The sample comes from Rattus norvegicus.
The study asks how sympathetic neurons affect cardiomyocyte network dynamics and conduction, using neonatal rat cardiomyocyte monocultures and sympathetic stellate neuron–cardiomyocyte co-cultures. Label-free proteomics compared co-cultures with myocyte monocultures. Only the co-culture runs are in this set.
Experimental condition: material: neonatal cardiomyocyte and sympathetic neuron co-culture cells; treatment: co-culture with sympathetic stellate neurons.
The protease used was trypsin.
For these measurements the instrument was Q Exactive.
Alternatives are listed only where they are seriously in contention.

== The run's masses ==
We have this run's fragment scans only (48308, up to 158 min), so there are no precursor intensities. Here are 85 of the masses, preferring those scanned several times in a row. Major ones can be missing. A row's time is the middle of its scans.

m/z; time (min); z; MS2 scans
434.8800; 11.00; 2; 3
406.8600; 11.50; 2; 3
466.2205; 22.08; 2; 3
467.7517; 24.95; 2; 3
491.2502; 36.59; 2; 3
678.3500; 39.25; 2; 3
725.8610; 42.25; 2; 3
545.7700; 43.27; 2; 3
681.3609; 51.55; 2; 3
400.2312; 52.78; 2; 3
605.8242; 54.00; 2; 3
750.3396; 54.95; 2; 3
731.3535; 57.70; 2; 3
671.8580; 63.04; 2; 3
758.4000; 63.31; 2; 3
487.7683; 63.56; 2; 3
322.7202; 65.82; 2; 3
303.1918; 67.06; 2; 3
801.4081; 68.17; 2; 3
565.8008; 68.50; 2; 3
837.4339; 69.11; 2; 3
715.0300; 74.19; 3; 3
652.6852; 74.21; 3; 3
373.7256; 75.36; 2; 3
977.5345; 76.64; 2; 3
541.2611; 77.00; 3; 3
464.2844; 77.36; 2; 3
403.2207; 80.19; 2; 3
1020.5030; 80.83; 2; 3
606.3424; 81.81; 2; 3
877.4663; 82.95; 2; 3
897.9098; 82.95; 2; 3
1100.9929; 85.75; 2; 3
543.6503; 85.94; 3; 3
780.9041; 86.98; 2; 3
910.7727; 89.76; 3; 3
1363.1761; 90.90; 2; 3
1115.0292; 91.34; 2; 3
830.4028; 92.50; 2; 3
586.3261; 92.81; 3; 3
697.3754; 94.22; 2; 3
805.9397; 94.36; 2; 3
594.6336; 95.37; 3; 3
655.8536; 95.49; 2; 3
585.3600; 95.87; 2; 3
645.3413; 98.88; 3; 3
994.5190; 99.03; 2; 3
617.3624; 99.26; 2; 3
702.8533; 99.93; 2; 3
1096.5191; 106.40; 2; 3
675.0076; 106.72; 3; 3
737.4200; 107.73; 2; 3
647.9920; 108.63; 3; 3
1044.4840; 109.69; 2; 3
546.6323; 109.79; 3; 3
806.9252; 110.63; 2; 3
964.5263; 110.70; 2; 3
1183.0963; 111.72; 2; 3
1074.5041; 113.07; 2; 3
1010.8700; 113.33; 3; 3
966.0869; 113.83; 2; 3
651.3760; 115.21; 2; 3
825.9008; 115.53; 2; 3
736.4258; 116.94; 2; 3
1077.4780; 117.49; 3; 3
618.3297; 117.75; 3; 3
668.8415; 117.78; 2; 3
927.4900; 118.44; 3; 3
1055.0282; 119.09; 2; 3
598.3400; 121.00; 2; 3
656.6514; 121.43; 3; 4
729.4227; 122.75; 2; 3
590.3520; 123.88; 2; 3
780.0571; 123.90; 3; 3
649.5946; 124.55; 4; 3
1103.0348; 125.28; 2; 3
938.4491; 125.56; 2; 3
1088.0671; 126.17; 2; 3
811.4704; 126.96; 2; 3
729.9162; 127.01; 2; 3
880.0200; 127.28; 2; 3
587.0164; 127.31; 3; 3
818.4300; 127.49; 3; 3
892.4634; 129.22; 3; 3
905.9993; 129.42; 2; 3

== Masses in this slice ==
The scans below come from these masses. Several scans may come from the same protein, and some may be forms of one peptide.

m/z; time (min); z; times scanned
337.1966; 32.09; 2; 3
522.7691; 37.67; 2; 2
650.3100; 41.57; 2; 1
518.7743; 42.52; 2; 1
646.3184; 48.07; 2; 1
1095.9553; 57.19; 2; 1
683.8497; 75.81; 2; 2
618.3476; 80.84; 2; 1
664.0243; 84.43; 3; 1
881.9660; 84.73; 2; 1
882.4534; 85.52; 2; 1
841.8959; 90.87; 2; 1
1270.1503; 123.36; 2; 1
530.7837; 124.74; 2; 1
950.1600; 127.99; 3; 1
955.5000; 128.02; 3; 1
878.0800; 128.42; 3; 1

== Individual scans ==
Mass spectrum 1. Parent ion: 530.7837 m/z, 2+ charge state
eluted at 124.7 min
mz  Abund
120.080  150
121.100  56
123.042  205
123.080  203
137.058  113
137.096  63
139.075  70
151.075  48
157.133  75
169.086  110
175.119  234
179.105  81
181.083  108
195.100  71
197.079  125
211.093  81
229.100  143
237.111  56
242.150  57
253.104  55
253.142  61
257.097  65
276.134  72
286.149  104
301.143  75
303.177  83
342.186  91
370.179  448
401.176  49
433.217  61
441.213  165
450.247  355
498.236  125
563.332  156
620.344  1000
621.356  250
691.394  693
Ions assigned:
- 175.12: y1 +R
- 303.18: y2 +Q
- 450.25: y3 +F
- 563.33: y4 +L
- 620.34: y5 +G
- 691.39: y6 +A
- 257.10: b2 +C(+39.99)L
- 370.18: b3 +L
- 441.21: b4 +A
- 498.24: b5 +G
- 286.15: y2-NH3
- 433.22: y3-NH3
- 229.10: a2
- 342.19: a3
- 242.15: LAG internal
- 276.13: FQ internal
- 120.08: imm. F
Best candidate: C(+39.99)LLAGLFQR (0.75)

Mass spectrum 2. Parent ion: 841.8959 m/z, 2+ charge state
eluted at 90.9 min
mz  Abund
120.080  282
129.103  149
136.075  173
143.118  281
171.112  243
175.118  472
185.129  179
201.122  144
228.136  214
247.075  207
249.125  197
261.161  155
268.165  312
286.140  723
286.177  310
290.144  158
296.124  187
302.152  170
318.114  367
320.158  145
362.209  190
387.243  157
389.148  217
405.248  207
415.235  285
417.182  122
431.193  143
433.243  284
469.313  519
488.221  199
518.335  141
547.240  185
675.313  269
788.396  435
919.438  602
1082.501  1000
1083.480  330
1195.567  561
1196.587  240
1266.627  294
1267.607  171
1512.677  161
Ions assigned:
- 175.12: y1 +R
- 290.14: y2 +D
- 547.24: y4 +QE
- 675.31: y5 +Q
- 788.40: y6 +L
- 919.44: y7 +M
- 1082.50: y8 +Y
- 1195.57: y9 +L
- 1266.63: y10 +A
- 1512.68: y12 +DM
- 171.11: b2 +AV
- 286.14: b3 +D
- 417.18: b4 +M
- 488.22: b5 +A
- 143.12: a2
- 185.13: AL internal
- 247.08: DM internal
- 318.11: DMA internal
- 136.08: imm. Y
Best candidate: AVDMALYMLQQEDR (0.99)

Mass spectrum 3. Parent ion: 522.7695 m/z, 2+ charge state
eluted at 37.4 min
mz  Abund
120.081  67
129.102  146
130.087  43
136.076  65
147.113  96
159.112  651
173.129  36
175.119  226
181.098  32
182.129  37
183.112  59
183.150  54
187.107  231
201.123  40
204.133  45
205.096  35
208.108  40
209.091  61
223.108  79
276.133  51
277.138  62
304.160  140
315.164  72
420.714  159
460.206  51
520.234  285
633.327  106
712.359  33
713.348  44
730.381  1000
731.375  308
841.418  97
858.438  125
Ions assigned:
- 175.12: y1 +R
- 304.16: y2 +E
- 520.23: y4 +SE
- 633.33: y5 +I
- 730.38: y6 +P
- 858.44: y7 +Q
- 187.11: b2 +SV
- 315.16: b3 +Q
- 712.36: y6-H2O
- 713.35: y6-NH3
- 841.42: y7-NH3
- 420.71: y7-H2O²⁺
- 159.11: a2
- 173.13: IS-CO internal
- 183.11: IS-H2O internal
- 201.12: IS internal
Best candidate: SVQPISEER (0.99)

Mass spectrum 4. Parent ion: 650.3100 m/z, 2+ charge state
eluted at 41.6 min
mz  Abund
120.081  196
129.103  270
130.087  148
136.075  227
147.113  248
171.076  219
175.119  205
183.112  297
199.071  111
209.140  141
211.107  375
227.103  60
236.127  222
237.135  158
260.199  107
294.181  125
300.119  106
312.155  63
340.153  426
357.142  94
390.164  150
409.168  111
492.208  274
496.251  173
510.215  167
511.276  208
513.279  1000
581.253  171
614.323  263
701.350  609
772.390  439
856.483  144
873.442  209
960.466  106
Ions assigned:
- 175.12: y1 +R
- 513.28: y5
- 614.32: y6 +T
- 701.35: y7 +S
- 772.39: y8 +A
- 873.44: y9 +T
- 960.47: y10 +S
- 211.11: b2 +(-17.03)-QV
- 340.15: b3 +E
- 496.25: y5-NH3
- 409.17: b4-H2O
- 510.22: b5-H2O
- 581.25: b6-H2O
- 183.11: a2
- 312.16: a3
Best candidate: (-17.03)-QVESTASTPGPSR (0.99)

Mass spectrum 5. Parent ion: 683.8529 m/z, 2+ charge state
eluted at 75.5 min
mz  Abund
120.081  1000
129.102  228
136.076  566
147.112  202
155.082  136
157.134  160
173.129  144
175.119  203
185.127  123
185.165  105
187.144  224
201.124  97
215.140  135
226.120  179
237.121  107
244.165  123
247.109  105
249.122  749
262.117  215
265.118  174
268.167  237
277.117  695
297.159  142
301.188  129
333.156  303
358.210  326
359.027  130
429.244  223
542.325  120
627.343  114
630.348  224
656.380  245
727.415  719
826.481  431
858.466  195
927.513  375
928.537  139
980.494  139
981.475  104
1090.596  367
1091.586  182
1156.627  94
Ions assigned:
- 147.11: y1 +K
- 244.17: y2 +P
- 301.19: y3 +G
- 358.21: y4 +G
- 429.24: y5 +A
- 542.33: y6 +L
- 656.38: y7 +N
- 727.42: y8 +A
- 826.48: y9 +V
- 927.51: y10 +T
- 1090.60: y11 +Y
- 277.12: b2 +FE
- 129.10: y1-H2O
- 249.12: a2
- 155.08: GP internal
- 157.13: LA-CO internal
- 173.13: TV-CO internal
- 185.13: LA internal
- 201.12: TV internal
- 237.12: YT-CO internal
- 247.11: YT-H2O internal
- 265.12: YT internal
- 120.08: imm. F
- 136.08: imm. Y
Best candidate: FEYTVANLAGGPK (0.99)

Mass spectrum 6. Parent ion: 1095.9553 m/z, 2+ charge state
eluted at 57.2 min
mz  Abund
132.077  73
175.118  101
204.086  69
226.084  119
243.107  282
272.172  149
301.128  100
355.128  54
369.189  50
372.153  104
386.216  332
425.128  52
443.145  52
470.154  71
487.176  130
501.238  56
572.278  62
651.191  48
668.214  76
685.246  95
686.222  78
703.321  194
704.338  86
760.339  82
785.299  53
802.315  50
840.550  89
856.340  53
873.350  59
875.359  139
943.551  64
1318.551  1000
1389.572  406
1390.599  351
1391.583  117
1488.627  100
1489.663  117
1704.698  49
Ions assigned:
- 175.12: y1 +R
- 272.17: y2 +P
- 386.22: y3 +N
- 501.24: y4 +D
- 572.28: y5 +A
- 703.32: y6 +M
- 875.36: y8 +GD
- 1318.55: y12
- 1389.57: y13 +A
- 1488.63: y14 +V
- 1704.70: y16 +SE
- 243.11: b2 +NQ
- 372.15: b3 +E
- 487.18: b4 +D
- 802.32: b7 +SEV
- 873.35: b8 +A
- 369.19: y3-NH3
- 226.08: b2-NH3
- 355.13: b3-NH3
- 470.15: b4-NH3
- 685.25: b6-H2O
- 686.22: b6-NH3
- 785.30: b7-NH3
- 856.34: b8-NH3
Best candidate: NQEDSEVAPSC(+57.02)VGDMADNPR (0.99)

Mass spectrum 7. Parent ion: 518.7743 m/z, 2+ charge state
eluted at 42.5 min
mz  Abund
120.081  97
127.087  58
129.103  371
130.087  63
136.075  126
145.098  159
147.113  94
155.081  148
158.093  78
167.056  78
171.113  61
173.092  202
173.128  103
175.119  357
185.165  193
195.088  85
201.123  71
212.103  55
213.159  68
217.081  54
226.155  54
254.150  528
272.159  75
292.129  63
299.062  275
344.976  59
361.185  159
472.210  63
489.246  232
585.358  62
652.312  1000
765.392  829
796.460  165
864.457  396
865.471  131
Ions assigned:
- 175.12: y1 +R
- 361.19: y3 +GQ(+0.98)
- 489.25: y4 +Q
- 652.31: y5 +Y
- 765.39: y6 +L
- 864.46: y7 +V
- 173.09: b2 +AT
- 272.16: b3 +V
- 158.09: y1-NH3
- 472.21: y4-NH3
- 155.08: b2-H2O
- 254.15: b3-H2O
- 145.10: a2
- 173.13: TV-CO internal
- 185.17: VL-CO internal
- 201.12: TV internal
- 213.16: VL internal
- 292.13: YQ internal
- 136.08: imm. Y
Best candidate: ATVLYQGQ(+0.98)R (0.98)

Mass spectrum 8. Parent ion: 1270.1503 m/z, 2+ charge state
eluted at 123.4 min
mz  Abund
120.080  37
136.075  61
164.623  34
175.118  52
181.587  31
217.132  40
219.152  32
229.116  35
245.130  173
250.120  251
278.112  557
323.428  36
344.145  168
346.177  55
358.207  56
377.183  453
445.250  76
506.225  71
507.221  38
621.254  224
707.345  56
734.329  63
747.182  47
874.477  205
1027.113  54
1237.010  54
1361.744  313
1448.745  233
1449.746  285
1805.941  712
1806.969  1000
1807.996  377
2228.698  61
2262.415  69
Ions assigned:
- 175.12: y1 +R
- 874.48: y7
- 1361.74: y11
- 1448.75: y12 +S
- 1805.94: y15 +PFL
- 278.11: b2 +NY
- 377.18: b3 +V
- 506.23: b4 +E
- 621.25: b5 +D
- 734.33: b6 +I
- 250.12: a2
- 217.13: PF-CO internal
- 229.12: VE internal
- 245.13: PF internal
- 344.15: VED internal
- 120.08: imm. F
- 136.08: imm. Y
- 1449.75: y12 13C
Best candidate: NYVEDIPFLSPIYNPQEVFVR (0.90)

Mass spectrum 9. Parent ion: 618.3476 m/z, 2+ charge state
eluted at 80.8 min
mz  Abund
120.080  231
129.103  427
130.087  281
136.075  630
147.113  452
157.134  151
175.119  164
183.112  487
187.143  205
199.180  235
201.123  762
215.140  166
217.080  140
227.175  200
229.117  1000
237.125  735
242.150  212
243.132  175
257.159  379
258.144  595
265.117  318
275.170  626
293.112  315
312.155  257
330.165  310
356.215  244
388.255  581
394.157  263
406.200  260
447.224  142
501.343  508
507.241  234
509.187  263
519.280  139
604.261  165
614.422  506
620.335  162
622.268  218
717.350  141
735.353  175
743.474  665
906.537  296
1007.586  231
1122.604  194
Ions assigned:
- 147.11: y1 +K
- 275.17: y2 +Q
- 388.26: y3 +I
- 501.34: y4 +L
- 614.42: y5 +I
- 743.47: y6 +E
- 906.54: y7 +Y
- 1007.59: y8 +T
- 1122.60: y9 +D
- 229.12: b2 +LD
- 330.17: b3 +T
- 622.27: b5 +YE
- 735.35: b6 +I
- 129.10: y1-H2O
- 130.09: y1-NH3
- 257.16: y2-H2O
- 258.14: y2-NH3
- 312.16: b3-H2O
- 604.26: b5-H2O
- 717.35: b6-H2O
- 201.12: a2
- 199.18: IL-CO internal
- 215.14: EI-CO internal
- 217.08: DT internal
- 227.18: IL internal
- 237.13: TY-CO internal
- 242.15: IQ internal
- 243.13: EI internal
- 265.12: TY internal
- 293.11: YE internal
- 356.22: EIL internal
- 394.16: TYE internal
- 406.20: YEI internal
- 507.24: TYEI internal
- 509.19: DTYE internal
- 519.28: YEIL internal
- 136.08: imm. Y
Best candidate: LDTYEILIQK (0.99)

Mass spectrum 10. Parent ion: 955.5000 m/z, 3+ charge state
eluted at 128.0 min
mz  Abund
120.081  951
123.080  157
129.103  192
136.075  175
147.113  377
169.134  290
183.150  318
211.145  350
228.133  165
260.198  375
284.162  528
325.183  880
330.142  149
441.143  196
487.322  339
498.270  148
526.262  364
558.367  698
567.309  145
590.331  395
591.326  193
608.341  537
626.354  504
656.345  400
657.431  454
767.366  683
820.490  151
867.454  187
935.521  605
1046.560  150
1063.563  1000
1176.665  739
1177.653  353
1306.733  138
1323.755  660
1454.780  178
Ions assigned:
- 147.11: y1 +K
- 260.20: y2 +L
- 487.32: y4 +NL
- 558.37: y5 +A
- 657.43: y6 +V
- 820.49: y7 +Y
- 935.52: y8 +D
- 1063.56: y9 +Q
- 1176.67: y10 +I
- 1323.76: y11 +F
- 1454.78: y12 +M
- 626.35: b6
- 129.10: y1-H2O
- 1046.56: y9-NH3
- 284.16: b3-H2O
- 608.34: b6-H2O
- 183.15: PL-CO internal
- 211.15: PL internal
- 228.13: LN internal
- 330.14: SNQ internal
- 526.26: PVSNQ internal
- 120.08: imm. F
- 136.08: imm. Y
Best candidate: ISTPLNP(+15.99)GSPVSNQMFIQDYVANLLK selected as M+2 (0.50); ISTPLNPGSP(+15.99)VSNQMFIQDYVANLLK selected as M+2 (0.30); ISTPLNPGSPVSNQM(+15.99)FIQDYVANLLK selected as M+2 (0.10)

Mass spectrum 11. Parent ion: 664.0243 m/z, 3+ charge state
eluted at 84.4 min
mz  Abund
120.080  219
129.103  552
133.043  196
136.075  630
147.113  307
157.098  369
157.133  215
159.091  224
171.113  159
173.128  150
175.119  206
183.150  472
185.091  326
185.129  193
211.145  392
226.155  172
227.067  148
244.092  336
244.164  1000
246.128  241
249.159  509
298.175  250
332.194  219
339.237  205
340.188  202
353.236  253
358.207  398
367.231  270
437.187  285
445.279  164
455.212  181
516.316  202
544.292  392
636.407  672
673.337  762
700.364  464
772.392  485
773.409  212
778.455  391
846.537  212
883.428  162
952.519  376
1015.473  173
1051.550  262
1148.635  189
Ions assigned:
- 147.11: y1 +K
- 244.16: y2 +P
- 358.21: y3 +N
- 544.29: y4 +W
- 673.34: y5 +E
- 772.39: y6 +V
- 1015.47: y8 +DQ
- 185.09: b2 +SP
- 298.18: b3 +L
- 636.41: b6 +KPL
- 367.23: b7²⁺ +P
- 846.54: b8 +L
- 129.10: y1-H2O
- 226.16: y2-H2O
- 883.43: y7-NH3
- 157.10: a2
- 183.15: PL-CO internal
- 211.15: PL internal
- 244.09: DQ internal
- 339.24: PLK internal
- 340.19: PLE internal
- 455.21: PLED internal
- 159.09: imm. W
Best candidate: SPLKPLPLEDQVEWNPK (0.99)

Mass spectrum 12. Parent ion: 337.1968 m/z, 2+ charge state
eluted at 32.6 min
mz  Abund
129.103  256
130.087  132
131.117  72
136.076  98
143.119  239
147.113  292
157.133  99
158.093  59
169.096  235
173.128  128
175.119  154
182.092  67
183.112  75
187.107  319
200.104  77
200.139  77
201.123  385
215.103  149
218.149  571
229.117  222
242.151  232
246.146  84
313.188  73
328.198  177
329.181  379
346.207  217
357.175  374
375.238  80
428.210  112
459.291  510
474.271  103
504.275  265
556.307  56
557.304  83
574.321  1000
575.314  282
Ions assigned:
- 147.11: y1 +K
- 218.15: y2 +A
- 346.21: y4 +AG
- 459.29: y5 +L
- 574.32: y6 +D
- 215.10: b2 +VD
- 129.10: y1-H2O
- 130.09: y1-NH3
- 200.14: y2-H2O
- 201.12: y2-NH3
- 328.20: y4-H2O
- 329.18: y4-NH3
- 556.31: y6-H2O
- 187.11: a2
- 200.10: AGA internal
- 229.12: DL internal
- 242.15: LAG internal
- 313.19: LAGA internal
- 357.18: DLAG internal
Best candidate: VDLAGAK (0.95)

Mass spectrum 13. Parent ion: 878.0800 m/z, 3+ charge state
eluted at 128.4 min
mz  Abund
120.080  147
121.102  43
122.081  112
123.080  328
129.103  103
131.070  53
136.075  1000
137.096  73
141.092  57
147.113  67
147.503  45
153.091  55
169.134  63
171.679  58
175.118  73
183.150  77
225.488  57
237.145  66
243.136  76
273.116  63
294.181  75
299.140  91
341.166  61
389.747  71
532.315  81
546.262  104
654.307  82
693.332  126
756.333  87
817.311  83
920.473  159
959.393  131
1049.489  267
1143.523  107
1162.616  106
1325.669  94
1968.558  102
Ions assigned:
- 147.11: y1 +K
- 294.18: y2 +F
- 546.26: y4 +HD
- 693.33: y5 +F
- 920.47: y7 +NL
- 1049.49: y8 +E
- 1325.67: y10 +YI
- 959.39: b9
- 1143.52: b11 +LA
- 129.10: y1-H2O
- 120.08: imm. F
- 136.08: imm. Y
Best candidate: EAGSQKDENLAYYIENLFHDFK selected as M+1 (0.90)

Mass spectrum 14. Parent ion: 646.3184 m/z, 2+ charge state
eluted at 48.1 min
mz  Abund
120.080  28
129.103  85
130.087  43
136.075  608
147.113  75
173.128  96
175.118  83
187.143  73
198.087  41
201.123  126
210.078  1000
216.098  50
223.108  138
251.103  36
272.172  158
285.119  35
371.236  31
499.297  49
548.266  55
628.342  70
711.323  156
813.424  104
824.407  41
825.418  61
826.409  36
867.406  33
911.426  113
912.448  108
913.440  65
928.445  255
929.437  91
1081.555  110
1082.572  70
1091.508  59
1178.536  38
Ions assigned:
- 175.12: y1 +R
- 272.17: y2 +P
- 371.24: y3 +V
- 499.30: y4 +Q
- 628.34: y5 +E
- 813.42: y7 +GQ
- 928.45: y8 +N(+0.98)
- 1091.51: y9 +Y
- 1178.54: y10 +S
- 201.12: b2 +LS
- 911.43: y8-NH3
- 173.13: a2
- 223.11: SY-CO internal
- 251.10: SY internal
- 136.08: imm. Y
Best candidate: LSYN(+0.98)GQEQVPR (0.98)

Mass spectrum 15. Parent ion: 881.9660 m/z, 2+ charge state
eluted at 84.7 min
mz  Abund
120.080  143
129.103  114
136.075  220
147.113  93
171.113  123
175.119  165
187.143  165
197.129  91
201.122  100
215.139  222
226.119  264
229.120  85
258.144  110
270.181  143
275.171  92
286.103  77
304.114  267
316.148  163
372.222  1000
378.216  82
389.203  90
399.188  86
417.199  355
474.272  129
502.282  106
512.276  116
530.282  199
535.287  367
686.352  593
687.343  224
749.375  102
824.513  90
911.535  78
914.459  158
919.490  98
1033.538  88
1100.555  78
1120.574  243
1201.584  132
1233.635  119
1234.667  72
Ions assigned:
- 147.11: y1 +K
- 275.17: y2 +Q
- 372.22: y3 +P
- 535.29: y4 +Y
- 749.38: y6 +DV
- 919.49: y8 +GI
- 1033.54: y9 +N
- 1120.57: y10 +S
- 1233.64: y11 +L
- 215.14: b2 +IT
- 417.20: b4 +SD
- 530.28: b5 +L
- 129.10: y1-H2O
- 258.14: y2-NH3
- 197.13: b2-H2O
- 399.19: b4-H2O
- 512.28: b5-H2O
- 187.14: a2
- 389.20: a4
- 171.11: GI internal
- 201.12: LS internal
- 226.12: PQ internal
- 229.12: DL internal
- 286.10: TSD-H2O internal
- 304.11: TSD internal
- 316.15: SDL internal
- 136.08: imm. Y
Best candidate: ITSDLLSNGIDVYPQK (0.99)

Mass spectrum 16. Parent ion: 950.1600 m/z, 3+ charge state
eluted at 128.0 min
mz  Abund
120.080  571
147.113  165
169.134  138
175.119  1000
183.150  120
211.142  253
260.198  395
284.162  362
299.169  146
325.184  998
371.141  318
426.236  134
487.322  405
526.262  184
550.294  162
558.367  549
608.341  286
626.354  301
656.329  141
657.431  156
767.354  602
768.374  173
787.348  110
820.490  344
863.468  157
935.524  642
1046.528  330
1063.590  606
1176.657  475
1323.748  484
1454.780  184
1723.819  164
Ions assigned:
- 147.11: y1 +K
- 260.20: y2 +L
- 487.32: y4 +NL
- 558.37: y5 +A
- 657.43: y6 +V
- 820.49: y7 +Y
- 935.52: y8 +D
- 1176.66: y10 +IQ
- 1323.75: y11 +F
- 1454.78: y12 +M
- 626.35: b6
- 1063.59: b11
- 284.16: b3-H2O
- 608.34: b6-H2O
- 426.24: TPLN internal
- 526.26: PVSNQ internal
- 120.08: imm. F
Best candidate: ISTPLNPGSPVSNQMFIQDYVANLLK selected as M+2 (0.45); ISTPLNPGSPVSN(+0.98)QMFIQDYVANLLK selected as M+1 (0.35); ISTPLNPGSPVSNQ(+0.98)MFIQDYVANLLK selected as M+1 (0.10)

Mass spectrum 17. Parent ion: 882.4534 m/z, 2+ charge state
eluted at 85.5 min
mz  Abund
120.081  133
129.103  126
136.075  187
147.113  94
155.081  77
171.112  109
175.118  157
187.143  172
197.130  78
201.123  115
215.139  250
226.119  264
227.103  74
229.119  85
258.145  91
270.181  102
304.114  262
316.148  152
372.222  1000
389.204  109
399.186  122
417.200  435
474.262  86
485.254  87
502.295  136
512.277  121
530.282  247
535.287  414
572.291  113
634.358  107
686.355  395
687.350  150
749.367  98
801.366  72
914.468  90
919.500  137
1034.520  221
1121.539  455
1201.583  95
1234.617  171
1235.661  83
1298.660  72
Compared with scan 15, this peptide measures about 0.97 Da heavier. Shared peaks include that scan's b2, b4, b5, y1, y3, y4 and y8. Moved by the same mass: scan 15's y9 to 1034.52, y10 to 1121.54, y11 to 1234.62.
Ions assigned:
- 147.11: y1 +K
- 372.22: y3 +PQ
- 535.29: y4 +Y
- 634.36: y5 +V
- 919.50: y8 +GID
- 1034.52: y9 +N(+0.98)
- 1121.54: y10 +S
- 1234.62: y11 +L
- 215.14: b2 +IT
- 417.20: b4 +SD
- 530.28: b5 +L
- 129.10: y1-H2O
- 258.15: y2-NH3
- 197.13: b2-H2O
- 399.19: b4-H2O
- 512.28: b5-H2O
- 187.14: a2
- 389.20: a4
- 171.11: GI internal
- 201.12: LS internal
- 226.12: PQ internal
- 229.12: DL internal
- 304.11: TSD internal
- 316.15: SDL internal
- 136.08: imm. Y
Best candidate: ITSDLLSN(+0.98)GIDVYPQK (0.98)

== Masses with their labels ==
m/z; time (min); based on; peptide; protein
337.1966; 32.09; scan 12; VDLAGAK; Septin9
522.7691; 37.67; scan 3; SVQPISEER; Septin9
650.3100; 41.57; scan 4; (-17.03)-QVESTASTPGPSR; Septin9
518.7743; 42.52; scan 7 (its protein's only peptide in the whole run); ATVLYQGQ(+0.98)R; Apoh (rests on one peptide)
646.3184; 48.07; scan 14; LSYN(+0.98)GQEQVPR; Acp6
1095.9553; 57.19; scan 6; NQEDSEVAPSC(+57.02)VGDMADNPR; a variant or close relative of Septin9
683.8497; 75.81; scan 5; FEYTVANLAGGPK; Acp6
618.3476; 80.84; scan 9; LDTYEILIQK; Tfrc
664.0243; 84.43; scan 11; SPLKPLPLEDQVEWNPK; Acp6
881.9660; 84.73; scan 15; ITSDLLSNGIDVYPQK; Septin9
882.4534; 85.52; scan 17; ITSDLLSN(+0.98)GIDVYPQK; Septin9
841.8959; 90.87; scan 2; AVDMALYMLQQEDR; Acp6
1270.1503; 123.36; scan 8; NYVEDIPFLSPIYNPQEVFVR; Acp6
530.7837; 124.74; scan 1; C(+39.99)LLAGLFQR (uncertain); Acp6, if the peptide is right
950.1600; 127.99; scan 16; ISTPLNPGSPVSNQMFIQDYVANLLK selected as M+2 (uncertain); Xpo1
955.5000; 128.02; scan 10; ISTPLNP(+15.99)GSPVSNQMFIQDYVANLLK selected as M+2 (site uncertain); Xpo1
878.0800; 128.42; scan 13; EAGSQKDENLAYYIENLFHDFK selected as M+1; Tfrc

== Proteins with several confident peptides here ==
- Scans 2, 5, 8, 11 and 14: 5 peptides of Lysophosphatidic acid phosphatase type 6 (Acp6, F6Q1U6). These scans cover residues 51-67, 77-89, 130-150, 268-281 and 363-373 of its 413 residues. Scan 1 may belong here too.
- Scans 3, 4, 6, 12, 15 and 17: 5 peptides of Septin-9 (Septin9, Q9QZR6) or of its close relatives.
- Scans 9 and 13: 2 peptides of Transferrin receptor protein 1 (Tfrc, Q99376). These scans cover residues 158-179 and 571-580 of its 761 residues.